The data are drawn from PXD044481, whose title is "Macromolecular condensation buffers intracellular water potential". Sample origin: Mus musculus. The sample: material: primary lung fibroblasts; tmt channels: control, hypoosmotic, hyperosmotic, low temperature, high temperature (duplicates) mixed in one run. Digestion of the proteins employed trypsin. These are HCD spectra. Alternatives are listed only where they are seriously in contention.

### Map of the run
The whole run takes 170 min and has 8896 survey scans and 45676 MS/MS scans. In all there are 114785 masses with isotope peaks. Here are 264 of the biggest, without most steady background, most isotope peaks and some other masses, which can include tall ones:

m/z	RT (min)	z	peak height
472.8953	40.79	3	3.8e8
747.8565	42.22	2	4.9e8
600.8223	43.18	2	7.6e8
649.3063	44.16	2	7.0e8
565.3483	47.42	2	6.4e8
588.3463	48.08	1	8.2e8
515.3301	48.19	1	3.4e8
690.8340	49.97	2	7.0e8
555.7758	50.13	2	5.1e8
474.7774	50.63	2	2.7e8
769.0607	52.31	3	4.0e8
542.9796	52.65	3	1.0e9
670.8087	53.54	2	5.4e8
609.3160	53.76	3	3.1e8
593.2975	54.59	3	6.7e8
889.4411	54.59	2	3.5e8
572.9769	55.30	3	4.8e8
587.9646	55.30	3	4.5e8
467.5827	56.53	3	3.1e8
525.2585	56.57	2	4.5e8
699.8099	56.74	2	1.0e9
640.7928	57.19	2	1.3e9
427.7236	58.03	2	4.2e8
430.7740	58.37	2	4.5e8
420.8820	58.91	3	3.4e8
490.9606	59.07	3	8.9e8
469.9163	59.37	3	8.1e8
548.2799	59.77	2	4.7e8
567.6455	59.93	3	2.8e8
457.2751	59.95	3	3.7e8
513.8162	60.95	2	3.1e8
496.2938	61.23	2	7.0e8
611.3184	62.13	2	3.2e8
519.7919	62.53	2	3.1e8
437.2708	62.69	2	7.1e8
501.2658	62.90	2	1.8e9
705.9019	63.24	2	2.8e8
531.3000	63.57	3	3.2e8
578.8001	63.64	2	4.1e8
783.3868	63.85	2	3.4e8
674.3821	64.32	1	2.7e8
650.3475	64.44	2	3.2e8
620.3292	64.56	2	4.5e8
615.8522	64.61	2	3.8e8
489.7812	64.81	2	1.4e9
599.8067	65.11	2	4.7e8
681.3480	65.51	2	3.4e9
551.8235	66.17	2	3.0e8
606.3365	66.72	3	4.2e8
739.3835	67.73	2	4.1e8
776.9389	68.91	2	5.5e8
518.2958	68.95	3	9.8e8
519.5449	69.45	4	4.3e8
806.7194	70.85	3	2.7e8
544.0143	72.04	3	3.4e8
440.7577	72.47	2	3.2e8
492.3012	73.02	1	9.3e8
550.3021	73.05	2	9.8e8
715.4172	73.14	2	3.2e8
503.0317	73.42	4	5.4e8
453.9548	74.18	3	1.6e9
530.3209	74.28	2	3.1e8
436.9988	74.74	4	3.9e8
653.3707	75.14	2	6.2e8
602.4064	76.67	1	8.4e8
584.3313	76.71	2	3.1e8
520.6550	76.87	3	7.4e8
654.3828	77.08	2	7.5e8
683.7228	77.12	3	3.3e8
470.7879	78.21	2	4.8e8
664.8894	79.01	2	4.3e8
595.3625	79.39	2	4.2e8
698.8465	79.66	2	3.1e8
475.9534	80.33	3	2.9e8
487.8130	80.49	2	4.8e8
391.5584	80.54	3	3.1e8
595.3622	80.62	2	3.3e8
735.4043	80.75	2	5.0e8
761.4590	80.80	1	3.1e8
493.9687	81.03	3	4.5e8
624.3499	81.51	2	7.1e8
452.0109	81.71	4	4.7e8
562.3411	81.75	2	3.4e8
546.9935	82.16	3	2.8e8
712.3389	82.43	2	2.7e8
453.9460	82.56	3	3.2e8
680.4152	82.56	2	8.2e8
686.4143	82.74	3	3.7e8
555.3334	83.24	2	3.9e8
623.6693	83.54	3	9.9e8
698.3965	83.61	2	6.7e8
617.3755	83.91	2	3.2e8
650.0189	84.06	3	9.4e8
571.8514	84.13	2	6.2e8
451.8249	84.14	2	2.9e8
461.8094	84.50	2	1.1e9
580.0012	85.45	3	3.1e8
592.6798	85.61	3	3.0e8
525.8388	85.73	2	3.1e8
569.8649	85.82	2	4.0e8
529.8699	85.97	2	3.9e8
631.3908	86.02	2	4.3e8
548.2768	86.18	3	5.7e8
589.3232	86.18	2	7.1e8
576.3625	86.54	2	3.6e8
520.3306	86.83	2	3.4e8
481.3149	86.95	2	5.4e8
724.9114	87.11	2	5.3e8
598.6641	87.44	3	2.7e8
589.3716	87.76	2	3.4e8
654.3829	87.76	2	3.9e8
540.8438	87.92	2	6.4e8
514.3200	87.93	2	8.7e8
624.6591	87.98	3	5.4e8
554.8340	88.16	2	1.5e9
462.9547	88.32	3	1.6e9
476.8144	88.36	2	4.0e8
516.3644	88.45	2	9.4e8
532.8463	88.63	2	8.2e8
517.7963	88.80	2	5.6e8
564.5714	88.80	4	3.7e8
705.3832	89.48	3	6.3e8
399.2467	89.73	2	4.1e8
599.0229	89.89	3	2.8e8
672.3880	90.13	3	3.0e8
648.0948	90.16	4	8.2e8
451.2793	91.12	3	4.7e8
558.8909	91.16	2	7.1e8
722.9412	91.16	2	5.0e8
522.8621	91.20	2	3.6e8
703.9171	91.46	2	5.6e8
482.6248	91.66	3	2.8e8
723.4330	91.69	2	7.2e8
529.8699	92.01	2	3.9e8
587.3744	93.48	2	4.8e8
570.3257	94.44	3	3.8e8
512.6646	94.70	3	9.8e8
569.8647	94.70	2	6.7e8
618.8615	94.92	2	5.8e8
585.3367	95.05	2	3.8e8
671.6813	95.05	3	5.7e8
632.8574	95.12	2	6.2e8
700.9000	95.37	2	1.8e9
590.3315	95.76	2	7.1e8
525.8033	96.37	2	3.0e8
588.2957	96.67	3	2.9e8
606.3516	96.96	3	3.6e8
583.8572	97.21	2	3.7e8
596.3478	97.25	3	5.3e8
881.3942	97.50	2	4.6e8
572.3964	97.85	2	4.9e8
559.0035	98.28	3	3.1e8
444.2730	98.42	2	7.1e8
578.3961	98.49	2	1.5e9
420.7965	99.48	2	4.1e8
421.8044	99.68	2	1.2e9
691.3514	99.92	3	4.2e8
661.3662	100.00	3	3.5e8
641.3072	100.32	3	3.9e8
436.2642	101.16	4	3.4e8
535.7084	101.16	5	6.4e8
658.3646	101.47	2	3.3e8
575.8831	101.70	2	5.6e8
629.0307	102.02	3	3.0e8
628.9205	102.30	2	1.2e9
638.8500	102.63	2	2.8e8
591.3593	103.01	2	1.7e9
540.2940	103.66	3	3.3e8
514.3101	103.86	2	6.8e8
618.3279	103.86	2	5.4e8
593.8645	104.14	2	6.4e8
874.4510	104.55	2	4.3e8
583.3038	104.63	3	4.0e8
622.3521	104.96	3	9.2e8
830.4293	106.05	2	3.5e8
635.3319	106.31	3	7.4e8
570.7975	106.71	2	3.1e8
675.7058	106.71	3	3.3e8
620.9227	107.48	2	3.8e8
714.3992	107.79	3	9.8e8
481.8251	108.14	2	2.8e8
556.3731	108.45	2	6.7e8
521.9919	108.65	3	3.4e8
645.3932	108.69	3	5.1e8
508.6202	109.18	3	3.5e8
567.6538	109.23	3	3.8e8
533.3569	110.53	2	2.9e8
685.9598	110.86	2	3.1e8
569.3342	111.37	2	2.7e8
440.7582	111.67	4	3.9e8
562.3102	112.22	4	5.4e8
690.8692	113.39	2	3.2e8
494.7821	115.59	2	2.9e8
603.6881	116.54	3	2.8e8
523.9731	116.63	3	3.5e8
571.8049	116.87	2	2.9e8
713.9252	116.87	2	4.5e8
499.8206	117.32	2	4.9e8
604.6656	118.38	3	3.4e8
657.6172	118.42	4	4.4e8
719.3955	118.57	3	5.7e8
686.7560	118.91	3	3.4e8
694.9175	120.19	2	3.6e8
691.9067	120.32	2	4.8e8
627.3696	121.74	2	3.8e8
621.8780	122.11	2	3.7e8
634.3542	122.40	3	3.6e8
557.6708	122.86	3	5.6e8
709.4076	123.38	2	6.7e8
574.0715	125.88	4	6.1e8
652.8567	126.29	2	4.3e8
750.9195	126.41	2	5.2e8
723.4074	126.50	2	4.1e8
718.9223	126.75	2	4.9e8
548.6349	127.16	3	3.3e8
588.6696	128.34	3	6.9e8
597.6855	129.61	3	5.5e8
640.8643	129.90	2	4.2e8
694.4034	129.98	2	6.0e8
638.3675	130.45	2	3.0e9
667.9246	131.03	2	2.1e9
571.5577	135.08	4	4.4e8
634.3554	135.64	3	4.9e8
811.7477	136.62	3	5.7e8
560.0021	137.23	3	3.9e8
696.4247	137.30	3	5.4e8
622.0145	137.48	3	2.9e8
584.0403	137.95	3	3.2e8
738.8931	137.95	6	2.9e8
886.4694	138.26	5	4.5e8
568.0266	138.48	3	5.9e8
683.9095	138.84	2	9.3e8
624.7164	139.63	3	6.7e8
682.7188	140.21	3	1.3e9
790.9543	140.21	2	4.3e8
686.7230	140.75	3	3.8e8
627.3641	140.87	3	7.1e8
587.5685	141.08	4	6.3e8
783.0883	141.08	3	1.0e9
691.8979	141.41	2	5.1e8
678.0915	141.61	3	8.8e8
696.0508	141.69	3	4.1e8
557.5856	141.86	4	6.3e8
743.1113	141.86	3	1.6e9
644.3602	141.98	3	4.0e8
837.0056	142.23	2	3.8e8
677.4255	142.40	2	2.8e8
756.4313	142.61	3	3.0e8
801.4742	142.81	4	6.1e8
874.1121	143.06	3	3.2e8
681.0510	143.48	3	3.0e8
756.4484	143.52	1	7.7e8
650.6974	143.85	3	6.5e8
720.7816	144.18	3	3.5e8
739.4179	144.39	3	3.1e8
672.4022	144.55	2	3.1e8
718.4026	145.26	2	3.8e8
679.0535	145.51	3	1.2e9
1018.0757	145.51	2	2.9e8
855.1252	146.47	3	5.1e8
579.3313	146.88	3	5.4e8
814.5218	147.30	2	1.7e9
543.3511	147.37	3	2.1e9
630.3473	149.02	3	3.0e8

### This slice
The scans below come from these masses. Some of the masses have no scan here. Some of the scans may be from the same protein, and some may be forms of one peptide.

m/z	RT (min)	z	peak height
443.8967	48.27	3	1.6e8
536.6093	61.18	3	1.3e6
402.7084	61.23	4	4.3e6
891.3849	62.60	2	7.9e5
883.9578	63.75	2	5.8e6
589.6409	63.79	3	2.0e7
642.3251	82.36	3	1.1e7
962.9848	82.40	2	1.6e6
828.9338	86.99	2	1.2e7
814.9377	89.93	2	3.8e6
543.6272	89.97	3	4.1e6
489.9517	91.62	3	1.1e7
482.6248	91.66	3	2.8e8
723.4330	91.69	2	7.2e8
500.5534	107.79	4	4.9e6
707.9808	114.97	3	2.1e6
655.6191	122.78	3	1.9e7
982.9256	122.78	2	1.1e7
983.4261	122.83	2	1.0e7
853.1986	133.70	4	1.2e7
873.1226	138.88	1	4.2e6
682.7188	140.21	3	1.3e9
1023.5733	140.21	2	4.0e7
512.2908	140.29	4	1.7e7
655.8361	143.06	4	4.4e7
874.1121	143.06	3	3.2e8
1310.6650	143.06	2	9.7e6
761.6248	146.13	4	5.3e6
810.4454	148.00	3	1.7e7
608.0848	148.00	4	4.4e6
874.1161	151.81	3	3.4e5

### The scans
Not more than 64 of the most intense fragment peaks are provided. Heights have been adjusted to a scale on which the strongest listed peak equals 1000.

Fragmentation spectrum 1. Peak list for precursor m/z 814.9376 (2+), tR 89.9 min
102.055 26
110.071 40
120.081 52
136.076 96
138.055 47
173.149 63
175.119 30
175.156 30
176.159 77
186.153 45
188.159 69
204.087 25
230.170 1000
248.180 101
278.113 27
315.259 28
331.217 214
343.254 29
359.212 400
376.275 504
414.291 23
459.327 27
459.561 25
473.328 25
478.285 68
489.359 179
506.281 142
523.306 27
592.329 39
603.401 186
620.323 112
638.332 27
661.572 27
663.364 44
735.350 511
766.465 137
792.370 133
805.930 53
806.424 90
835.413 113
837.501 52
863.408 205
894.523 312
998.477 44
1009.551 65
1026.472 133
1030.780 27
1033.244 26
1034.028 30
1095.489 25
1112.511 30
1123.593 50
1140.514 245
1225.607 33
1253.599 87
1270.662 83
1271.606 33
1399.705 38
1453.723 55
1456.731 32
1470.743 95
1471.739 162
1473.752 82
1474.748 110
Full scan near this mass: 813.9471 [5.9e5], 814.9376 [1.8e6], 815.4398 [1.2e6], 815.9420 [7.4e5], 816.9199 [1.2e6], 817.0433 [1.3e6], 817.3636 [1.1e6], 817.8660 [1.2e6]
Proposed sequence: [+229.1629]-EFNDGAYNIK[+229.1629]
Probability correct: 0.99
From: Fascin (Fscn1, Q61553)
Peak annotations: 102.055 E immonium, 120.081 F immonium, 136.076 Y immonium, 230.170 intact tag, 278.113 int. YN, 331.217 a1, 359.212 b1, 376.275 y1, 478.285 a2, 489.359 y2, 506.281 b2, 592.329 a3, 603.401 y3, 620.323 b3, 735.350 b4, 766.465 y4, 792.370 b5, 805.930 p-H2O 2+, 806.424 p-NH3 2+, 835.413 a6, 837.501 y5, 863.408 b6, 894.523 y6, 998.477 a7, 1009.551 y7, 1026.472 b7, 1123.593 y8, 1140.514 b8, 1225.607 a9, 1253.599 b9, 1270.662 y9

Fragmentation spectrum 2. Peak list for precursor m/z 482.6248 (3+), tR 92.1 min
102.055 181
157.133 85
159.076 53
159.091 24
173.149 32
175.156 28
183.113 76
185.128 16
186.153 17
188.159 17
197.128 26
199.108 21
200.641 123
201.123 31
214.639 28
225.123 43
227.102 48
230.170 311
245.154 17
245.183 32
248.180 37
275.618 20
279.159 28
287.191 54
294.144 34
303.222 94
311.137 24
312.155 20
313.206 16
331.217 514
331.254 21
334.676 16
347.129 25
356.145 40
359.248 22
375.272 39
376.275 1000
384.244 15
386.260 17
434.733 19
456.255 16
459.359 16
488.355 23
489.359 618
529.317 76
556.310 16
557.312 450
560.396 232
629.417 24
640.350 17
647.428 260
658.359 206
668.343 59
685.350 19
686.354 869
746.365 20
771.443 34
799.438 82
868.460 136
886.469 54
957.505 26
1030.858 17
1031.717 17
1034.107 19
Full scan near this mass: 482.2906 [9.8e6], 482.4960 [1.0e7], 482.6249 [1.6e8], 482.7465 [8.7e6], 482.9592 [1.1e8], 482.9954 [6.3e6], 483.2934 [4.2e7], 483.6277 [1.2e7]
Proposed sequence: [+229.1629]-TPEELSAIK[+229.1629]
Probability correct: 0.99
From: Annexin A5 (Anxa5, P48036)
Peak annotations: 102.055 E immonium, 157.133 int. AI-CO, 159.076 int. SA, 183.113 int. LS-H2O, 185.128 int. AI, 199.108 int. PE-CO, 201.123 int. LS, 227.102 int. PE, 230.170 intact tag, 245.183 y2 2+, 303.222 a1, 331.217 b1, 356.145 int. PEE, 359.248 y1-NH3, 376.275 y1, 489.359 y2, 529.317 a3, 557.312 b3, 560.396 y3, 629.417 y4-H2O, 647.428 y4, 658.359 a4, 668.343 b4-H2O, 686.354 b4, 771.443 a5, 799.438 b5, 868.460 b6-H2O, 886.469 b6, 957.505 b7

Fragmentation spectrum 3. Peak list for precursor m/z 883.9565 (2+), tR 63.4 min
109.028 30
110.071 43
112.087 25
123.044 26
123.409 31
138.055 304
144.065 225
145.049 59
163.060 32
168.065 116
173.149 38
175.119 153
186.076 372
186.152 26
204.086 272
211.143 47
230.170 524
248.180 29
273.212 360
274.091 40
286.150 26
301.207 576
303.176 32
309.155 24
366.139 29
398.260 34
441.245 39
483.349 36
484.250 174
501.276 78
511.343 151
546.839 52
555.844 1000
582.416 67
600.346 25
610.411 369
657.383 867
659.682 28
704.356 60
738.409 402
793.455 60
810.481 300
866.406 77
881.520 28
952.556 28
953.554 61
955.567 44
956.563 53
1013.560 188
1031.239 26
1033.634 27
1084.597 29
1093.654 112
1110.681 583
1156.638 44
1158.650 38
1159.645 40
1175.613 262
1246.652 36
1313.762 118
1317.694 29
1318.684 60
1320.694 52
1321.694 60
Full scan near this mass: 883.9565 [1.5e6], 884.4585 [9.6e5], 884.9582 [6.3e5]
Proposed sequence: [+229.1629]-APLVPT[+656.2276]QR
Probability correct: 0.90
From: Podoplanin (Pdpn, Q62011)
Peak annotations: 112.087 R-NH3 immonium, 138.055 HexNAc fragment, 144.065 HexNAc fragment, 168.065 HexNAc-2H2O, 175.119 y1, 186.076 HexNAc-H2O, 204.086 HexNAc, 211.143 int. PL, 230.170 intact tag, 273.212 a1, 274.091 NeuAc-H2O, 286.150 y2-NH3, 301.207 b1, 303.176 y2, 366.139 HexHexNAc, 398.260 b2, 483.349 a3, 484.250 y4-NH3, 501.276 y4, 511.343 b3, 555.844 Y0 2+, 582.416 a4, 600.346 y5, 610.411 b4, 657.383 Y1 2+, 793.455 y7-NH3, 810.481 y7, 1110.681 Y0, 1313.762 Y1

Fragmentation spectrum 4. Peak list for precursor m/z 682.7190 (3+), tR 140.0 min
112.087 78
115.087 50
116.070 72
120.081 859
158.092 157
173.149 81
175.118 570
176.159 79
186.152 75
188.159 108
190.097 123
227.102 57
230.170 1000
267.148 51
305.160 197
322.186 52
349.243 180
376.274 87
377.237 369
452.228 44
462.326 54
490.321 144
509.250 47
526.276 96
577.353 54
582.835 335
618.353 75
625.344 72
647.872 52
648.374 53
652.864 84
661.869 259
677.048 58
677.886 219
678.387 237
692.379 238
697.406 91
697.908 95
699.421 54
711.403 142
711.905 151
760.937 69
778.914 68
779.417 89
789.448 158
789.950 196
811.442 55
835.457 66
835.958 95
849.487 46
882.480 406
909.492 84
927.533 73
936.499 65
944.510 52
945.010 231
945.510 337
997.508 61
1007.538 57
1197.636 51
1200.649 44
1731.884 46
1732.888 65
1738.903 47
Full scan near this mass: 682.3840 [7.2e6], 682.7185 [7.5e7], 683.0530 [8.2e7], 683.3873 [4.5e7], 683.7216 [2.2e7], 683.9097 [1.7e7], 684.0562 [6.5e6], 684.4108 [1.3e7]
Proposed sequence: [+229.1629]-FISDK[+229.1629]DASVVGFFR
Probability correct: 0.99
From: Protein disulfide-isomerase A3 (Pdia3, P27773)
Peak annotations: 112.087 R-NH3 immonium, 120.081 F immonium, 158.092 y1-NH3, 175.118 y1, 230.170 intact tag, 305.160 y2-NH3, 322.186 y2, 349.243 a1, 377.237 b1, 452.228 y3-NH3, 462.326 a2, 490.321 b2, 509.250 y4-NH3, 526.276 y4, 577.353 b3, 582.835 b6 2+, 618.353 b7 2+, 625.344 y5, 652.864 b8-H2O 2+, 661.869 b8 2+, 677.048 p-NH3 3+, 677.886 y10 2+, 678.387 y10 2+ 13C, 692.379 b4, 711.403 b9 2+, 711.905 b9 2+ 13C, 760.937 b10 2+, 778.914 y12 2+, 779.417 y12 2+ 13C, 789.448 b11 2+, 789.950 b11 2+ 13C, 811.442 y7, 835.457 y13 2+, 835.958 y13 2+ 13C, 882.480 y8, 997.508 y9

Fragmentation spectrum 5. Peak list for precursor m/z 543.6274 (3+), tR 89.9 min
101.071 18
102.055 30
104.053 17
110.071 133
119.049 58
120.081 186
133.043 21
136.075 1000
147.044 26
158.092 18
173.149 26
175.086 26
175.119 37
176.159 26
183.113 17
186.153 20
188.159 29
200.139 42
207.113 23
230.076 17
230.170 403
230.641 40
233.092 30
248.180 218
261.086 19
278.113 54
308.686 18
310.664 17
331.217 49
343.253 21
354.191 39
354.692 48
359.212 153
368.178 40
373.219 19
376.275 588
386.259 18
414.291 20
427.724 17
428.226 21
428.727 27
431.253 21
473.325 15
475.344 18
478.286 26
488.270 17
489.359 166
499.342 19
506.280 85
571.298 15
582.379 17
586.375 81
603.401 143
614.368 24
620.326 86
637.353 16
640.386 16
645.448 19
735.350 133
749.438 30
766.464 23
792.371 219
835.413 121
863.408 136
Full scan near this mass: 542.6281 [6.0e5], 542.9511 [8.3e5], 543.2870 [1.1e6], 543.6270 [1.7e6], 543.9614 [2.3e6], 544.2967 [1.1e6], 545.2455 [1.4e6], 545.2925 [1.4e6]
The same neutral mass as scan 1, at another charge and at about the same time. The peaks in common include scan 1's b3, b4, b5, b6, y1, y2, y3 and y4.
Proposed sequence: [+229.1629]-EFNDGAYNIK[+229.1629]
Probability correct: 0.99
From: Fascin (Fscn1, Q61553)
Peak annotations: 102.055 E immonium, 120.081 F immonium, 136.075 Y immonium, 230.076 int. ND, 230.170 intact tag, 278.113 int. YN, 331.217 a1, 359.212 b1, 376.275 y1, 478.286 a2, 488.270 b2-H2O, 489.359 y2, 506.280 b2, 586.375 y3-NH3, 603.401 y3, 620.326 b3, 735.350 b4, 749.438 y4-NH3, 766.464 y4, 792.371 b5, 835.413 a6, 863.408 b6

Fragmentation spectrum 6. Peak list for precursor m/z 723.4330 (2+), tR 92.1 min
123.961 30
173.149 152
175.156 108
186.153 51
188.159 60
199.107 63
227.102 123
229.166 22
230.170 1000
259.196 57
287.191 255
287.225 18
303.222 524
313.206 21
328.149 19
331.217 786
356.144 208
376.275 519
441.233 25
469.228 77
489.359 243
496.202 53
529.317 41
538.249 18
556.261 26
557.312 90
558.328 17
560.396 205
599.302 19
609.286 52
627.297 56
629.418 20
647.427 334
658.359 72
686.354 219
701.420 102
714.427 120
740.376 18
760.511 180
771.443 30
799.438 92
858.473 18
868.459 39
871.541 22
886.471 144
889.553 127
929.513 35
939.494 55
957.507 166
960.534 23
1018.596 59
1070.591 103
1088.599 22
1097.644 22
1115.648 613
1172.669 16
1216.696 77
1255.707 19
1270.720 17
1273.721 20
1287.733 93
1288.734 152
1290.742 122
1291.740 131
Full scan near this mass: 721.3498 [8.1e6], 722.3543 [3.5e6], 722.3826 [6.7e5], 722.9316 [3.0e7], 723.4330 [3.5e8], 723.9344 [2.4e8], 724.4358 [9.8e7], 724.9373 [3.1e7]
Same neutral mass as scan 2, in a different charge state and at about the same time. Shared peaks include scan 2's b4, b5, b6, b7, y1, y2, y3 and y4.
Proposed sequence: [+229.1629]-TPEELSAIK[+229.1629]
Probability correct: 0.99
From: Annexin A5 (Anxa5, P48036)
Peak annotations: 199.107 int. PE-CO, 227.102 int. PE, 230.170 intact tag, 303.222 a1, 331.217 b1, 356.144 int. PEE, 376.275 y1, 469.228 int. PEEL, 489.359 y2, 529.317 a3, 556.261 int. PEELS, 557.312 b3, 558.328 y8 2+, 560.396 y3, 627.297 int. PEELSA, 629.418 y4-H2O, 647.427 y4, 658.359 a4, 686.354 b4, 714.427 p-H2O 2+, 760.511 y5, 771.443 a5, 799.438 b5, 858.473 a6, 868.459 b6-H2O, 871.541 y6-H2O, 886.471 b6, 889.553 y6, 929.513 a7, 939.494 b7-H2O, 957.507 b7, 1018.596 y7, 1070.591 b8, 1097.644 y8-H2O, 1115.648 y8

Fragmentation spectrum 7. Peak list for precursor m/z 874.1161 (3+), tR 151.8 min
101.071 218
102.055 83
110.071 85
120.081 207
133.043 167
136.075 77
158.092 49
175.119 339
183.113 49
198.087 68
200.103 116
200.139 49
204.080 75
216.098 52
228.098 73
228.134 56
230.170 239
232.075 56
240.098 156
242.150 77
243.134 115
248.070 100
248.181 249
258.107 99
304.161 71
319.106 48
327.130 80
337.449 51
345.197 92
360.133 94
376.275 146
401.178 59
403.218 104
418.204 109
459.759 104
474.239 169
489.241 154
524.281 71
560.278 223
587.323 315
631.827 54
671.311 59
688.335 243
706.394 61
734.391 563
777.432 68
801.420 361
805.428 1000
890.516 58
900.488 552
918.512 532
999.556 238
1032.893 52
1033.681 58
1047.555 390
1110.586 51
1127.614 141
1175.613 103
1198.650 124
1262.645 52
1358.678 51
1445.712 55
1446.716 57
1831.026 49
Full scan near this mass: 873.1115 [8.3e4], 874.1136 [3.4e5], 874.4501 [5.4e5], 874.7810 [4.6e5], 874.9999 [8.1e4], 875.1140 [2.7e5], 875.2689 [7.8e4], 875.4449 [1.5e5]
Proposed sequence: [+229.1629]-DELFALEQSC[+57.0215]AQVVLQAANER
Probability correct: 0.99
From: Fascin (Fscn1, Q61553)
Peak annotations: 101.071 Q immonium, 102.055 E immonium, 120.081 F immonium, 133.043 C(cam) immonium, 158.092 y1-NH3, 175.119 y1, 198.087 int. QS-H2O, 200.103 int. AQ, 200.139 int. QV-CO, 204.080 int. C[+57.0215]A-CO, 216.098 int. QS, 228.134 int. QV, 230.170 intact tag, 232.075 int. C[+57.0215]A, 240.098 int. EQ-H2O, 242.150 int. LQ, 243.134 int. EL, 248.070 int. SC[+57.0215], 258.107 int. EQ, 304.161 y2, 319.106 int. SC[+57.0215]A, 345.197 b1, 360.133 int. C[+57.0215]AQ, 401.178 y3-NH3, 418.204 y3, 474.239 b2, 489.241 y4, 560.278 y5, 587.323 b3, 671.311 y6-NH3, 688.335 y6, 706.394 a4, 734.391 b4, 777.432 a5, 801.420 y7, 805.428 b5, 890.516 a6, 900.488 y8, 918.512 b6, 999.556 y9, 1047.555 b7, 1110.586 y10-NH3, 1127.614 y10, 1175.613 b8, 1198.650 y11, 1262.645 b9, 1358.678 y12, 1445.712 y13, 1446.716 y13 13C

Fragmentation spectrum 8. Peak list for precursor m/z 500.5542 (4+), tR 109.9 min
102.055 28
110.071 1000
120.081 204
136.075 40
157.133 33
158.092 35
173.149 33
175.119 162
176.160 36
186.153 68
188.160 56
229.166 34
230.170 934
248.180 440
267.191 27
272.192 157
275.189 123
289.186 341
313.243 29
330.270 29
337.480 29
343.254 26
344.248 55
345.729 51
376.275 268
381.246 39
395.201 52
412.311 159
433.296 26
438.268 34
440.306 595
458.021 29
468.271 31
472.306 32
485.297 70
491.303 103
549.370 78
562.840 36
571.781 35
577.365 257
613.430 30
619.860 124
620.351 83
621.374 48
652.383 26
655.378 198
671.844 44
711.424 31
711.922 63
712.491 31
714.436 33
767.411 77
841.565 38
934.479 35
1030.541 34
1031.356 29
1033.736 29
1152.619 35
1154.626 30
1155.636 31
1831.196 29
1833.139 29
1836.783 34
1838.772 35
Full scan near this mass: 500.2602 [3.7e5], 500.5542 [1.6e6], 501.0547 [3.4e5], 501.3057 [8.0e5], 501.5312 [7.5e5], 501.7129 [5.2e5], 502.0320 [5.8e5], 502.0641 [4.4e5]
Proposed sequence: [+229.1629]-PLHLANK[+229.1629]FEDK[+229.1629]
Probability correct: 0.99
From: Protein disulfide-isomerase A3 (Pdia3, P27773)
Peak annotations: 102.055 E immonium, 110.071 H immonium, 120.081 F immonium, 230.170 intact tag, 289.186 b3 2+, 345.729 b4 2+, 376.275 y1, 381.246 b5 2+, 412.311 a2, 438.268 b6 2+, 440.306 b2, 472.306 int. NK[+229.1629], 491.303 y2, 549.370 a3, 562.840 y5 2+, 577.365 b3, 619.860 y6 2+, 620.351 y3, 655.378 y7 2+, 711.922 y8 2+, 767.411 y4

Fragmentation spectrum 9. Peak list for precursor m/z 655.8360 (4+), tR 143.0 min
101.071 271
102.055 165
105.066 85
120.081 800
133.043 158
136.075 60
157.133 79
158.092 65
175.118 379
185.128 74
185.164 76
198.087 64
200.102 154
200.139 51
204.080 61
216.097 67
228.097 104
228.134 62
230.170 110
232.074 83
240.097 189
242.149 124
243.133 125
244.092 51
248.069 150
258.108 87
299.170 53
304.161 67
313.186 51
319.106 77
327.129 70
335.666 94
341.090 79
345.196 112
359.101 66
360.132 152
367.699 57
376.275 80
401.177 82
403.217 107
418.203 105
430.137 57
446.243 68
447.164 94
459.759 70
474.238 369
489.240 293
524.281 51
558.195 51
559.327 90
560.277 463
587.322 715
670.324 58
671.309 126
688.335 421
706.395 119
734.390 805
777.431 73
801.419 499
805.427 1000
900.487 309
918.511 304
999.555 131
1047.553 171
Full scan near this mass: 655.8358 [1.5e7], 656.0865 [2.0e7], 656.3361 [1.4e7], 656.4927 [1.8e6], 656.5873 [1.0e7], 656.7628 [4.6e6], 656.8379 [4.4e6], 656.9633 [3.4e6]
The same neutral mass as scan 7, in a different charge state, but 9 min earlier. Recurring here: scan 7's y2, y3, y4, y5, y6, y7, y8 and y9.
Proposed sequence: [+229.1629]-DELFALEQSC[+57.0215]AQVVLQAANER
Probability correct: 0.99
From: Fascin (Fscn1, Q61553)
Peak annotations: 101.071 Q immonium, 102.055 E immonium, 120.081 F immonium, 133.043 C(cam) immonium, 157.133 int. AL-CO, 158.092 y1-NH3, 175.118 y1, 185.128 int. AL, 198.087 int. QS-H2O, 200.102 int. AQ, 200.139 int. QV-CO, 204.080 int. C[+57.0215]A-CO, 216.097 int. QS, 228.134 int. QV, 230.170 intact tag, 232.074 int. C[+57.0215]A, 240.097 int. EQ-H2O, 242.149 int. LQ, 243.133 int. EL, 244.092 int. NE, 248.069 int. SC[+57.0215], 258.108 int. EQ, 299.170 int. AQV, 304.161 y2, 313.186 int. LQA, 319.106 int. SC[+57.0215]A, 335.666 y6-H2O 2+, 345.196 b1, 360.132 int. C[+57.0215]AQ, 401.177 y3-NH3, 418.203 y3, 446.243 a2, 447.164 int. QSC[+57.0215]A, 474.238 b2, 489.240 y4, 559.327 a3, 560.277 y5, 587.322 b3, 670.324 y6-H2O, 671.309 y6-NH3, 688.335 y6, 706.395 a4, 734.390 b4, 777.431 a5, 801.419 y7, 805.427 b5, 900.487 y8, 918.511 b6, 999.555 y9, 1047.553 b7

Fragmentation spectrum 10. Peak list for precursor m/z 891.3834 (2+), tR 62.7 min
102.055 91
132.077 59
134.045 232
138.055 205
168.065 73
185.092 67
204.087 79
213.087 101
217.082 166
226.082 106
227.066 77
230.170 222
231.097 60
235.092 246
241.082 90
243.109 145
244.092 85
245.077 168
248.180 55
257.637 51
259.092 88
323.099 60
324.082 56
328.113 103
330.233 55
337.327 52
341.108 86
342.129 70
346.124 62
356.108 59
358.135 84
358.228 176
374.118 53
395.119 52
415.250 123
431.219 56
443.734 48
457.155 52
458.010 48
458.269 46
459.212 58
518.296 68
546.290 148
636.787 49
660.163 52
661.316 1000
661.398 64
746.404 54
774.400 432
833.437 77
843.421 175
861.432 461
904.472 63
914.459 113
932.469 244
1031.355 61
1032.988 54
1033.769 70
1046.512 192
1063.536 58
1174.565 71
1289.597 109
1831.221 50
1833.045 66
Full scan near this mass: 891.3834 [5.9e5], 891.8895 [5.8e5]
Proposed sequence: [+229.1629]-QGMDLSANQDEETD
Probability correct: 0.99
From: Fascin (Fscn1, Q61553)
Peak annotations: 102.055 E immonium, 134.045 y1, 213.087 int. ET-H2O, 217.082 y2-H2O, 227.066 int. DE-H2O, 230.170 intact tag, 231.097 int. ET, 235.092 y2, 241.082 int. EE-H2O, 243.109 int. NQ, 244.092 int. QD, 245.077 int. DE, 259.092 int. EE, 330.233 a1, 346.124 y3-H2O, 356.108 int. DEE-H2O, 358.135 int. NQD, 358.228 b1, 374.118 int. DEE, 415.250 b2, 518.296 a3, 546.290 b3, 661.316 b4, 746.404 a5, 774.400 b5, 833.437 a6, 843.421 b6-H2O, 861.432 b6, 904.472 a7, 914.459 b7-H2O, 932.469 b7, 1046.512 b8, 1174.565 b9, 1289.597 b10

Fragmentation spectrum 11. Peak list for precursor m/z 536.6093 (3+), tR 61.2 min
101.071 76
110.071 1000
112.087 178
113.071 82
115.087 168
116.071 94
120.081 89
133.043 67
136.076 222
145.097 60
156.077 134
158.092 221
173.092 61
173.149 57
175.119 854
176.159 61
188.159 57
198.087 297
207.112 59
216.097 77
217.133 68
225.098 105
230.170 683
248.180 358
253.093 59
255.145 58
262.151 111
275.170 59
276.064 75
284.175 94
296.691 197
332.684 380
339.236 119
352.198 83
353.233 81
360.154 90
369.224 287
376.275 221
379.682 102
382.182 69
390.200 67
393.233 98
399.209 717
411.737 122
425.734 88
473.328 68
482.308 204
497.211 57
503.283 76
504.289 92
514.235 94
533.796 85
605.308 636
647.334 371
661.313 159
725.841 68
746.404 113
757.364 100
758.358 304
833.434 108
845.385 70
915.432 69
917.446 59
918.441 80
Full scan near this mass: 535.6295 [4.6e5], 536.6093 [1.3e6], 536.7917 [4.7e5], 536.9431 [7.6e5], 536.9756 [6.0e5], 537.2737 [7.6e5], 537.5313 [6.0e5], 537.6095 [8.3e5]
Proposed sequence: [+229.1629]-YRDVSPFDHSR
Probability correct: 0.99
From: Tyrosine-protein phosphatase non-receptor type 1 (Ptpn1, P35821)
Peak annotations: 110.071 H immonium, 112.087 R-NH3 immonium, 120.081 F immonium, 136.076 Y immonium, 158.092 y1-NH3, 175.119 y1, 225.098 int. HS, 230.170 intact tag, 253.093 int. DH, 262.151 y2, 275.170 b2 2+, 332.684 b3 2+, 360.154 int. PFD, 379.682 y6 2+, 382.182 y3-NH3, 393.233 b1, 399.209 y3, 425.734 b5 2+, 497.211 y4-NH3, 514.235 y4, 605.308 b8 2+, 647.334 b3-NH3, 746.404 b4-NH3, 758.358 y6, 833.434 b5-NH3, 845.385 y7

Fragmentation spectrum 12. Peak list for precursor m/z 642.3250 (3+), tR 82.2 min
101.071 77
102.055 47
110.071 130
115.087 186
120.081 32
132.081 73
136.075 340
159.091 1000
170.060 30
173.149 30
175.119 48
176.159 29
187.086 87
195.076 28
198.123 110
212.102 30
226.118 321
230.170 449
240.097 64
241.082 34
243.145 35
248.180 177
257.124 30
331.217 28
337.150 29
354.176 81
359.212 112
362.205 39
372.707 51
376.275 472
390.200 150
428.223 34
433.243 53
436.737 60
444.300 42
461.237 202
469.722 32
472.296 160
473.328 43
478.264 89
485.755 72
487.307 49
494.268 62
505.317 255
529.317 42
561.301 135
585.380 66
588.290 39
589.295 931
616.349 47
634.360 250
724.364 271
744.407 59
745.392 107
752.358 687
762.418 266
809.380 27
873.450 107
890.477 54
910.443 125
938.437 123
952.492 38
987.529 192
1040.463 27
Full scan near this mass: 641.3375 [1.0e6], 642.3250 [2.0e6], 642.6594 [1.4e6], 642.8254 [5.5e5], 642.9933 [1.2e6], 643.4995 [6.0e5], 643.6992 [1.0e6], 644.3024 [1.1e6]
Proposed sequence: [+229.1629]-C[+57.0215]AQYWPQQEEK[+229.1629]
Probability correct: 0.99
From: Tyrosine-protein phosphatase non-receptor type 1 (Ptpn1, P35821)
Peak annotations: 101.071 Q immonium, 102.055 E immonium, 136.075 Y immonium, 159.091 W immonium, 198.123 int. PQ-CO, 226.118 int. PQ, 230.170 intact tag, 257.124 int. QQ, 354.176 int. PQQ, 362.205 a1, 372.707 y4-H2O 2+, 376.275 y1, 390.200 b1, 433.243 a2, 436.737 y5-H2O 2+, 461.237 b2, 485.755 y6-NH3 2+, 487.307 y2-H2O, 494.268 y6 2+, 505.317 y2, 561.301 a3, 589.295 b3, 616.349 y3-H2O, 634.360 y3, 724.364 a4, 744.407 y4-H2O, 745.392 y4-NH3, 752.358 b4, 762.418 y4, 873.450 y5-NH3, 890.477 y5, 910.443 a5, 938.437 b5, 987.529 y6

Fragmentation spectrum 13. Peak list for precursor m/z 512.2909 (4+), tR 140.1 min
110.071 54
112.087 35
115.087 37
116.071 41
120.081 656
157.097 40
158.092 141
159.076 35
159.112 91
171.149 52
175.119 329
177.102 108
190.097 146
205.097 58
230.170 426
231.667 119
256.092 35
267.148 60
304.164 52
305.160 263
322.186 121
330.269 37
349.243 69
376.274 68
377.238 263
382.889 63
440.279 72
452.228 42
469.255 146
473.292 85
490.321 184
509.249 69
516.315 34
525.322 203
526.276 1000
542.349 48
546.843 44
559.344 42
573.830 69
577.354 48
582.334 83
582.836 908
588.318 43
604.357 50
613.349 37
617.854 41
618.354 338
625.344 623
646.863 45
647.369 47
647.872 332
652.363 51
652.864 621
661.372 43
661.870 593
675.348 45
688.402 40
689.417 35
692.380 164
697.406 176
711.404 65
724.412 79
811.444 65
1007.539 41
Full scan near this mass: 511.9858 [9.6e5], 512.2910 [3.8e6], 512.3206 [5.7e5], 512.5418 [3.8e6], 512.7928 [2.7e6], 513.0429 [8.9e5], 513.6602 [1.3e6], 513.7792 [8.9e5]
Same neutral mass as scan 4, at another charge and at about the same time. Shared peaks include scan 4's b7 2+, b8 2+, b9 2+, y1, y2, y4, y5 and y7.
Proposed sequence: [+229.1629]-FISDK[+229.1629]DASVVGFFR
Probability correct: 0.99
From: Protein disulfide-isomerase A3 (Pdia3, P27773)
Peak annotations: 112.087 R-NH3 immonium, 120.081 F immonium, 157.097 int. VG, 158.092 y1-NH3, 159.076 int. AS, 175.119 y1, 177.102 int. GF-CO, 205.097 int. GF, 230.170 intact tag, 304.164 int. VGF, 305.160 y2-NH3, 322.186 y2, 349.243 a1, 377.238 b1, 452.228 y3-NH3, 469.255 y3, 473.292 int. DK[+229.1629], 490.321 b2, 509.249 y4-NH3, 516.315 b5-H2O 2+, 525.322 b5 2+, 526.276 y4, 559.344 b3-H2O, 573.830 b6-H2O 2+, 577.354 b3, 582.836 b6 2+, 588.318 int. DK[+229.1629]D, 618.354 b7 2+, 625.344 y5, 652.864 b8-H2O 2+, 661.870 b8 2+, 675.348 int. SDK[+229.1629]D, 692.380 b4, 711.404 b9 2+, 724.412 y6, 811.444 y7

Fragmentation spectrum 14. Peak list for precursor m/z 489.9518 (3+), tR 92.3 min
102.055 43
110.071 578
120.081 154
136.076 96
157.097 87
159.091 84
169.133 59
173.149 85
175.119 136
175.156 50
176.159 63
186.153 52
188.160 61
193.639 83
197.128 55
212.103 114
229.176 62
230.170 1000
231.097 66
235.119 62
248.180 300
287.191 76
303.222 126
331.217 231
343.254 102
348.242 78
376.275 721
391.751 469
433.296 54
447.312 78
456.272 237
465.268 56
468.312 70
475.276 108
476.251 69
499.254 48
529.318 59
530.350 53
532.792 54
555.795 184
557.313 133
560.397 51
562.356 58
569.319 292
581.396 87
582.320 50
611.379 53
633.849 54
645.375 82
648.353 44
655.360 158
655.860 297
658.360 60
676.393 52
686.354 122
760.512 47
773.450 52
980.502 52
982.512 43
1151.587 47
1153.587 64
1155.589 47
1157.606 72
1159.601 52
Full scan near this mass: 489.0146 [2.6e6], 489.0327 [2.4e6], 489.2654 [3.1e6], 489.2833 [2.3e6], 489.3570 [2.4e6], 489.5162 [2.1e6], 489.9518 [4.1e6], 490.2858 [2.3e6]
Compared with scan 2, this peptide measures about 21.98 Da heavier. Shared peaks include scan 2's b1, b3, y1 and y3.
Proposed sequence: [+229.1629]-TPEELSAIK[+229.1629] and a sodium ion in place of a proton (+21.982 Da), position not fixed by the fragments
Probability correct: 0.90
From: Annexin A5 (Anxa5, P48036)
Peak annotations: 102.055 E immonium, 230.170 intact tag, 303.222 a1, 331.217 b1, 376.275 y1, 456.272 y6 2+, 529.318 a3, 557.313 b3, 560.397 y3, 569.319 y8 2+, 760.512 y5

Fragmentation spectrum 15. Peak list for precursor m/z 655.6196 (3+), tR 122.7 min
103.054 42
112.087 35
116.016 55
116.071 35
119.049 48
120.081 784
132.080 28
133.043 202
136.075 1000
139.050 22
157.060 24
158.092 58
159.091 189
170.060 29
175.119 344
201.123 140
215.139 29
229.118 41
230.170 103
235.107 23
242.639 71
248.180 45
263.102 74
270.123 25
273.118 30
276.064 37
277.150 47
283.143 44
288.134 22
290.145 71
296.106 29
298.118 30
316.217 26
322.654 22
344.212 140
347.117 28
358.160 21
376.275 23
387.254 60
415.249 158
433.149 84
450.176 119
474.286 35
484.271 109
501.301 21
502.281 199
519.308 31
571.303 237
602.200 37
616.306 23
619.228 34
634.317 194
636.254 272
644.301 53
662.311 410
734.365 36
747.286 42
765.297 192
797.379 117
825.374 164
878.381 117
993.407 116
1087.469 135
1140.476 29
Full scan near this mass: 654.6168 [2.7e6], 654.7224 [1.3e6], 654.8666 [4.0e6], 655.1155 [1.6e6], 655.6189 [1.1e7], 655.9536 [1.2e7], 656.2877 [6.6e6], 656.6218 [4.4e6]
Proposed sequence: [+229.1629]-NASC[+57.0215]YFDIEWC[+57.0215]DR
Probability correct: 0.99
From: Fascin (Fscn1, Q61553)
Peak annotations: 112.087 R-NH3 immonium, 120.081 F immonium, 133.043 C(cam) immonium, 136.075 Y immonium, 158.092 y1-NH3, 159.091 W immonium, 175.119 y1, 201.123 int. DI-CO, 229.118 int. DI, 230.170 intact tag, 235.107 int. FD-CO, 263.102 int. FD, 273.118 y2-NH3, 276.064 int. C[+57.0215]D, 290.145 y2, 316.217 a1, 344.212 b1, 347.117 int. WC[+57.0215], 358.160 int. DIE, 387.254 a2, 415.249 b2, 433.149 y3-NH3, 450.176 y3, 474.286 a3, 484.271 b3-H2O, 502.281 b3, 619.228 y4-NH3, 634.317 a4, 636.254 y4, 644.301 b4-H2O, 662.311 b4, 747.286 y5-H2O, 765.297 y5, 797.379 a5, 825.374 b5, 878.381 y6, 993.407 y7, 1087.469 b7, 1140.476 y8

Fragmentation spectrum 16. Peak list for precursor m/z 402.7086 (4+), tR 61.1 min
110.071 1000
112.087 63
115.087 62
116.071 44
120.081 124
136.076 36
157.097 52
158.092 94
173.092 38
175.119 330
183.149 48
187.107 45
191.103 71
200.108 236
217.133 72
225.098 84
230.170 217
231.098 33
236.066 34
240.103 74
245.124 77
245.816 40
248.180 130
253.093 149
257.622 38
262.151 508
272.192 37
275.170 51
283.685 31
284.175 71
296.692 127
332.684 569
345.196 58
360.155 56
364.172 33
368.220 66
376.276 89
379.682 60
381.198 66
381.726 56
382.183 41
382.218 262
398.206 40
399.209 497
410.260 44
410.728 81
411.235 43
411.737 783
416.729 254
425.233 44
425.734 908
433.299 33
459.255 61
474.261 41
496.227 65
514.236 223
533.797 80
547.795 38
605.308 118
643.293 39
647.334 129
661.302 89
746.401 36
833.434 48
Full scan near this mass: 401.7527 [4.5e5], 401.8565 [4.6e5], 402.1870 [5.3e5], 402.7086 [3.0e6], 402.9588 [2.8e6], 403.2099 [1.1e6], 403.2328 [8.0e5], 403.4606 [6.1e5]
The same neutral mass as scan 11, at another charge and at about the same time. Shared peaks include scan 11's b3 2+, b5 2+, b8 2+, y1, y2, y3, y4 and y6 2+.
Proposed sequence: [+229.1629]-YRDVSPFDHSR
Probability correct: 0.99
From: Tyrosine-protein phosphatase non-receptor type 1 (Ptpn1, P35821)
Peak annotations: 110.071 H immonium, 112.087 R-NH3 immonium, 120.081 F immonium, 136.076 Y immonium, 158.092 y1-NH3, 175.119 y1, 187.107 int. VS, 191.103 y3-H2O 2+, 200.108 y3 2+, 225.098 int. HS, 230.170 intact tag, 245.124 y2-NH3, 253.093 int. DH, 257.622 y4 2+, 262.151 y2, 275.170 b2 2+, 332.684 b3 2+, 360.155 int. PFD, 379.682 y6 2+, 381.198 y3-H2O, 382.183 y3-NH3, 382.218 b4 2+, 398.206 p-H2O 4+, 399.209 y3, 416.729 b5-H2O 2+, 425.734 b5 2+, 474.261 b6 2+, 496.227 y4-H2O, 514.236 y4, 547.795 b7 2+, 605.308 b8 2+, 643.293 y5-H2O, 647.334 b3-NH3, 661.302 y5, 746.401 b4-NH3, 833.434 b5-NH3

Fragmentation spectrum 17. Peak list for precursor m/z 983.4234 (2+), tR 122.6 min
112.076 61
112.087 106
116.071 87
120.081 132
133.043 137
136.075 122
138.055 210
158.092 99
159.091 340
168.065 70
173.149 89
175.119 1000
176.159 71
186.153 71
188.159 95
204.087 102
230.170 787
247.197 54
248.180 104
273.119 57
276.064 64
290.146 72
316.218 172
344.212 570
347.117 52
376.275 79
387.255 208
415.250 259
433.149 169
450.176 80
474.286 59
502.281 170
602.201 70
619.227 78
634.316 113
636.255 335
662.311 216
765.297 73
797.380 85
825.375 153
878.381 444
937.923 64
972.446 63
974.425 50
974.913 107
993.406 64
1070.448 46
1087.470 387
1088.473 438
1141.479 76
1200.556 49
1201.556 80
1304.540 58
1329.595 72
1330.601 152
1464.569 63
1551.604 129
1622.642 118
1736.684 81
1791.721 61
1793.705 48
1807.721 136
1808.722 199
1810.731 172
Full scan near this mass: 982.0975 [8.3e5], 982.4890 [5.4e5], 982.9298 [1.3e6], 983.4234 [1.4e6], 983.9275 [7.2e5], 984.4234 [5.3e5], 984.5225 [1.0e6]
Proposed sequence: [+229.1629]-NASC[+57.0215]YFDIEWC[+57.0215]DR picked at isotope +1
Probability correct: 0.99
From: Fascin (Fscn1, Q61553)
Peak annotations: 112.087 R-NH3 immonium, 120.081 F immonium, 133.043 C(cam) immonium, 136.075 Y immonium, 158.092 y1-NH3, 159.091 W immonium, 175.119 y1, 230.170 intact tag, 273.119 y2-NH3, 276.064 int. C[+57.0215]D, 290.146 y2, 316.218 a1, 344.212 b1, 347.117 int. WC[+57.0215], 387.255 a2, 415.250 b2, 433.149 y3-NH3, 450.176 y3, 474.286 a3, 502.281 b3, 619.227 y4-NH3, 634.316 a4, 636.255 y4, 662.311 b4, 765.297 y5, 797.380 a5, 825.375 b5, 878.381 y6, 972.446 b6, 993.406 y7, 1070.448 b7-NH3, 1087.470 b7, 1088.473 b7 13C, 1200.556 b8, 1201.556 b8 13C, 1329.595 b9, 1330.601 b9 13C

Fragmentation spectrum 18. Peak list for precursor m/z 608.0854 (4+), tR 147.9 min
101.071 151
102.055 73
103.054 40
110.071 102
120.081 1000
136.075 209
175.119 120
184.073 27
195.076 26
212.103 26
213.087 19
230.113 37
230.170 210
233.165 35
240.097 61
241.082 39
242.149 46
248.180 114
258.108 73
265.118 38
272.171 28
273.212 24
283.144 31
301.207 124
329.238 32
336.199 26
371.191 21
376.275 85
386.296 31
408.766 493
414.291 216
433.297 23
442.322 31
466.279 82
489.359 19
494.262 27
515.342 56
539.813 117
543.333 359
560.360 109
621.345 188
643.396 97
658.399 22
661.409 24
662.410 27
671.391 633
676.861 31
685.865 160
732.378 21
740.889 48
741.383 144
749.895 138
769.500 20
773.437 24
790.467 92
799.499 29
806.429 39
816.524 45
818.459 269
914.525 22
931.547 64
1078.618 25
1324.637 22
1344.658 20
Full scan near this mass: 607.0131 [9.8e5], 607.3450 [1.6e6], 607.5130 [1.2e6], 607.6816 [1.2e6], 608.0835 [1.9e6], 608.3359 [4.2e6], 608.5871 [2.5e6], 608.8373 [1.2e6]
Proposed sequence: [+229.1629]-ALEQFLQEYFDGNLK[+229.1629]R
Probability correct: 0.99
From: Protein disulfide-isomerase A3 (Pdia3, P27773)
Peak annotations: 101.071 Q immonium, 102.055 E immonium, 120.081 F immonium, 136.075 Y immonium, 175.119 y1, 230.113 int. EQ-CO, 230.170 intact tag, 240.097 int. EQ-H2O, 242.149 int. LQ, 258.108 int. EQ, 273.212 a1, 301.207 b1, 371.191 int. LEQ, 386.296 a2, 408.766 y5 2+, 414.291 b2, 466.279 y6 2+, 515.342 a3, 539.813 y7 2+, 543.333 b3, 621.345 y8 2+, 643.396 a4, 671.391 b4, 676.861 y9-H2O 2+, 685.865 y9 2+, 740.889 y10-H2O 2+, 741.383 y10-NH3 2+, 749.895 y10 2+, 790.467 a5, 799.499 y5-NH3, 806.429 y11 2+, 816.524 y5, 818.459 b5, 914.525 b6-NH3, 931.547 b6, 1078.618 y7

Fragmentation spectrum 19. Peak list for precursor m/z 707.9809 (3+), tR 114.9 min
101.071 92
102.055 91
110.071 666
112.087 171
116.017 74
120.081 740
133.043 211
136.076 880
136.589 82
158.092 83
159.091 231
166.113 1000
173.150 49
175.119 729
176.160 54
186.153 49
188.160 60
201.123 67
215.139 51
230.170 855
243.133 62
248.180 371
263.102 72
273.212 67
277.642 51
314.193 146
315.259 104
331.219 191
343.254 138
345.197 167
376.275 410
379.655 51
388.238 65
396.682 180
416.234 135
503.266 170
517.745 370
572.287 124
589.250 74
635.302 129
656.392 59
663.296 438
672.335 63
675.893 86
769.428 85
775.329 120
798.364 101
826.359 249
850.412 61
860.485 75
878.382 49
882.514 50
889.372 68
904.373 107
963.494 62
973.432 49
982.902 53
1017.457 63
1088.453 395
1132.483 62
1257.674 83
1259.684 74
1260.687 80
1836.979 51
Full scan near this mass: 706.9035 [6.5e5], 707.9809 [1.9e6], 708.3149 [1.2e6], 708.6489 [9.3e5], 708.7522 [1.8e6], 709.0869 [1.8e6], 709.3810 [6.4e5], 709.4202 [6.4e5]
Proposed sequence: [+229.1629]-N[+0.9840]ASC[+57.0215]YFDIEWC[+57.0215]DRR
Probability correct: 0.99
From: Fascin (Fscn1, Q61553)
Peak annotations: 102.055 E immonium, 112.087 R-NH3 immonium, 120.081 F immonium, 133.043 C(cam) immonium, 136.076 Y immonium, 158.092 y1-NH3, 159.091 W immonium, 166.113 y2 2+, 175.119 y1, 215.139 int. IE-CO, 230.170 intact tag, 243.133 int. IE, 263.102 int. FD, 314.193 y2-NH3, 331.219 y2, 345.197 b1, 388.238 a2, 396.682 y5 2+, 416.234 b2, 503.266 b3, 517.745 y7 2+, 589.250 y4-NH3, 635.302 a4, 663.296 b4, 775.329 y5-NH3, 798.364 a5, 826.359 b5, 889.372 y13 2+, 904.373 y6-NH3, 973.432 b6, 1017.457 y7-NH3, 1088.453 b7, 1132.483 y8-NH3

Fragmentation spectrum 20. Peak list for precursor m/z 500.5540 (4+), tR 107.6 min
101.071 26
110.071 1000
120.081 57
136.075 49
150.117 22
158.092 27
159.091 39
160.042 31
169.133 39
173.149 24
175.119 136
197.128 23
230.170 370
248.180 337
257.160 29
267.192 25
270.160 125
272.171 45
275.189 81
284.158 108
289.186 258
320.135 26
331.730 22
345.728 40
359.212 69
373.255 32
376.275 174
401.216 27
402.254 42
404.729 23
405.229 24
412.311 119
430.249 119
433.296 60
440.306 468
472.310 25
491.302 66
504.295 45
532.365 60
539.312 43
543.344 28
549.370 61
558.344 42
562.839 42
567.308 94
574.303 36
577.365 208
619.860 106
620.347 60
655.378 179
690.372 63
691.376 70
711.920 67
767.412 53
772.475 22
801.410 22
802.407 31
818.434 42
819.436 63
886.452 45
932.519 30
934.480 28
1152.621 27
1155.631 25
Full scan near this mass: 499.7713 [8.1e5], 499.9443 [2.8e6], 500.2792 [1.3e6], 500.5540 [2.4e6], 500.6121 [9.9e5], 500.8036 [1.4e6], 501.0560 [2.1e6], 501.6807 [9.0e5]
The same precursor as scan 8, but 2 min earlier. Shared peaks include that scan's y1, y2, y3, y4, y5 2+, y6 2+, y7 2+ and y8 2+.
Proposed sequence: [+229.1629]-PLHLANK[+229.1629]FEDK[+229.1629]
Probability correct: 0.99
From: Protein disulfide-isomerase A3 (Pdia3, P27773)
Peak annotations: 110.071 H immonium, 120.081 F immonium, 230.170 intact tag, 289.186 b3 2+, 345.728 b4 2+, 376.275 y1, 412.311 a2, 440.306 b2, 472.310 int. NK[+229.1629], 491.302 y2, 543.344 int. ANK[+229.1629], 549.370 a3, 562.839 y5 2+, 577.365 b3, 619.860 y6 2+, 620.347 y3, 655.378 y7 2+, 711.920 y8 2+, 767.412 y4

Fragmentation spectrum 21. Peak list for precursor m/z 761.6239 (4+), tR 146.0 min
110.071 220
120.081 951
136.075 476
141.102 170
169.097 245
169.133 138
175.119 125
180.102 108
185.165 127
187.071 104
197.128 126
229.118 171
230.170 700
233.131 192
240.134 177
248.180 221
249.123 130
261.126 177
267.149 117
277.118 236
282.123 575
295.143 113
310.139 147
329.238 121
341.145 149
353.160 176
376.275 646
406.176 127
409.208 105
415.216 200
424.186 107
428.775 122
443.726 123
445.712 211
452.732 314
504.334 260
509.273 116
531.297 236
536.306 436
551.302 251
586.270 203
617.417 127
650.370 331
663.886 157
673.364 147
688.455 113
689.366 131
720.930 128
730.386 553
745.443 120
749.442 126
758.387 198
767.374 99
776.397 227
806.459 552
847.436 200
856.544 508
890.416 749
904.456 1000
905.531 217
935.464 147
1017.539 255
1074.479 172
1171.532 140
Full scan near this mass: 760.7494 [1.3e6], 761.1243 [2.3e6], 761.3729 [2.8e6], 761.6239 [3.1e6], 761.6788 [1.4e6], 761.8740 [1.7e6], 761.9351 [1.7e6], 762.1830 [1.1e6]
Proposed sequence: [+229.1629]-VSDTGSAGLM[+15.9949]LVEFFAPWC[+57.0215]GHC[+57.0215]K[+229.1629]
Probability correct: 0.98
From: Protein disulfide-isomerase A3 (Pdia3, P27773)
Peak annotations: 110.071 H immonium, 120.081 F immonium, 230.170 intact tag, 329.238 b1, 376.275 y1, 406.176 int. EFF-H2O, 424.186 int. EFF, 445.712 y5 2+, 531.297 b3, 536.306 y2, 673.364 y3, 689.366 b5, 730.386 y4, 758.387 b6-H2O, 776.397 b6, 847.436 b7, 890.416 y5, 904.456 b8, 1017.539 b9
Likely also present: [+229.1629]-SYAVVGVPPDVMGIGPAYAIPAALQK[+229.1629]/4 at m/z 761.43, with 504.334 y2, 551.302 b3, 617.417 y3, 650.370 b4, 688.455 y4, 749.442 b5, 806.459 b6, 856.544 y6, 905.531 b7

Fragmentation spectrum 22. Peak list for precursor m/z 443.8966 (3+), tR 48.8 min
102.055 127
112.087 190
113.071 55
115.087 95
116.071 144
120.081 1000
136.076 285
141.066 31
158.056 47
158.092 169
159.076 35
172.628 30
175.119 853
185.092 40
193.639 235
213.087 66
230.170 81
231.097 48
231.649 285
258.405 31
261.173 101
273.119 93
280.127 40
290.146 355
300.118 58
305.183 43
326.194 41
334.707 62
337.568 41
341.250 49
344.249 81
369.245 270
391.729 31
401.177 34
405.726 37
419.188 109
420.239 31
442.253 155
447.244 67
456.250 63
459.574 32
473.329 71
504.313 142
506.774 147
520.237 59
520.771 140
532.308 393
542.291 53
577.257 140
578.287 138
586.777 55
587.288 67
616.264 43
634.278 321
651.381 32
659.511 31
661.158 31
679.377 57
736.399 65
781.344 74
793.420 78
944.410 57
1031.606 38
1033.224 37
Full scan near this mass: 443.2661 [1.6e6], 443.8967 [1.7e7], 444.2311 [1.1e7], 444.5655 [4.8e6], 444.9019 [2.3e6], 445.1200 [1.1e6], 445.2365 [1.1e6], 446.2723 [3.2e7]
Proposed sequence: [+229.1629]-RYFGGTEDR
Probability correct: 0.99
From: Fascin (Fscn1, Q61553)
Peak annotations: 102.055 E immonium, 112.087 R-NH3 immonium, 120.081 F immonium, 136.076 Y immonium, 141.066 int. GT-H2O, 158.092 y1-NH3, 159.076 int. GT, 175.119 y1, 193.639 b1 2+, 213.087 int. TE-H2O, 230.170 intact tag, 231.097 int. TE, 273.119 y2-NH3, 280.127 y5-H2O 2+, 290.146 y2, 401.177 y3-H2O, 405.726 b5 2+, 419.188 y3, 447.244 b6-H2O 2+, 456.250 b6 2+, 520.237 y4, 520.771 b7 2+, 532.308 b2-NH3, 577.257 y5, 578.287 b8 2+, 616.264 y6-H2O, 634.278 y6, 679.377 b3-NH3, 736.399 b4-NH3, 781.344 y7, 793.420 b5-NH3, 944.410 y8

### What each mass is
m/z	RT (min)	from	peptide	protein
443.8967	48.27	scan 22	[+229.1629]-RYFGGTEDR	Fscn1
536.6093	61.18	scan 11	[+229.1629]-YRDVSPFDHSR	Ptpn1
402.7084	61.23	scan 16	[+229.1629]-YRDVSPFDHSR	Ptpn1
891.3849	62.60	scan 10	[+229.1629]-QGMDLSANQDEETD	Fscn1
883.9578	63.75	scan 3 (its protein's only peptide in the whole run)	[+229.1629]-APLVPT[+656.2276]QR	Pdpn (rests on one peptide)
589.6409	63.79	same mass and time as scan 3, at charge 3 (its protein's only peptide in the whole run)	[+229.1629]-APLVPT[+656.2276]QR	Pdpn (rests on one peptide)
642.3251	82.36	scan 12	[+229.1629]-C[+57.0215]AQYWPQQEEK[+229.1629]	Ptpn1
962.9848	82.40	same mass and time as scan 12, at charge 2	[+229.1629]-C[+57.0215]AQYWPQQEEK[+229.1629]	Ptpn1
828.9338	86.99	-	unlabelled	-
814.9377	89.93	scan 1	[+229.1629]-EFNDGAYNIK[+229.1629]	Fscn1
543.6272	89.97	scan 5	[+229.1629]-EFNDGAYNIK[+229.1629]	Fscn1
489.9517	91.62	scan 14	[+229.1629]-TPEELSAIK[+229.1629] and a sodium ion in place of a proton (+21.982 Da), position not fixed by the fragments	Anxa5
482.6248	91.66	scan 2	[+229.1629]-TPEELSAIK[+229.1629]	Anxa5
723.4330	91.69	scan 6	[+229.1629]-TPEELSAIK[+229.1629]	Anxa5
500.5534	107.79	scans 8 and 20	[+229.1629]-PLHLANK[+229.1629]FEDK[+229.1629]	Pdia3
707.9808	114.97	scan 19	[+229.1629]-N[+0.9840]ASC[+57.0215]YFDIEWC[+57.0215]DRR	Fscn1
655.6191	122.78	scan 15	[+229.1629]-NASC[+57.0215]YFDIEWC[+57.0215]DR	Fscn1
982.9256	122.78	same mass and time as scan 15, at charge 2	[+229.1629]-NASC[+57.0215]YFDIEWC[+57.0215]DR	Fscn1
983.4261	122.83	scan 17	[+229.1629]-NASC[+57.0215]YFDIEWC[+57.0215]DR picked at isotope +1	Fscn1
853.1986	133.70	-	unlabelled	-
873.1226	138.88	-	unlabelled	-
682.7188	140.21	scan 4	[+229.1629]-FISDK[+229.1629]DASVVGFFR	Pdia3
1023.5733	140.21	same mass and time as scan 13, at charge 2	[+229.1629]-FISDK[+229.1629]DASVVGFFR	Pdia3
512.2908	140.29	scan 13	[+229.1629]-FISDK[+229.1629]DASVVGFFR	Pdia3
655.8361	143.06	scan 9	[+229.1629]-DELFALEQSC[+57.0215]AQVVLQAANER	Fscn1
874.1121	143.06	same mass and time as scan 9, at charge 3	[+229.1629]-DELFALEQSC[+57.0215]AQVVLQAANER	Fscn1
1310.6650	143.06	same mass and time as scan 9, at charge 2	[+229.1629]-DELFALEQSC[+57.0215]AQVVLQAANER	Fscn1
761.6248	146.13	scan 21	[+229.1629]-VSDTGSAGLM[+15.9949]LVEFFAPWC[+57.0215]GHC[+57.0215]K[+229.1629]	Pdia3
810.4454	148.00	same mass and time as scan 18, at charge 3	[+229.1629]-ALEQFLQEYFDGNLK[+229.1629]R	Pdia3
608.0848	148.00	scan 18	[+229.1629]-ALEQFLQEYFDGNLK[+229.1629]R	Pdia3
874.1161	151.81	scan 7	[+229.1629]-DELFALEQSC[+57.0215]AQVVLQAANER	Fscn1

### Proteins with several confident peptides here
- Scans 1, 5, 7, 9, 10, 15, 17, 19 and 22: 6 peptides of Fascin (Fscn1, Q61553). These scans cover residues 110-118, 251-271, 277-290, 331-344 and 417-426 of its 493 residues.
- Scans 4, 8, 13, 18, 20 and 21: 4 peptides of Protein disulfide-isomerase A3 (Pdia3, P27773). These scans cover residues 39-61, 148-161, 208-218 and 348-363 of its 505 residues.
- Scans 11, 12 and 16: 2 peptides of Tyrosine-protein phosphatase non-receptor type 1 (Ptpn1, P35821). These scans cover residues 46-56 and 121-131 of its 432 residues.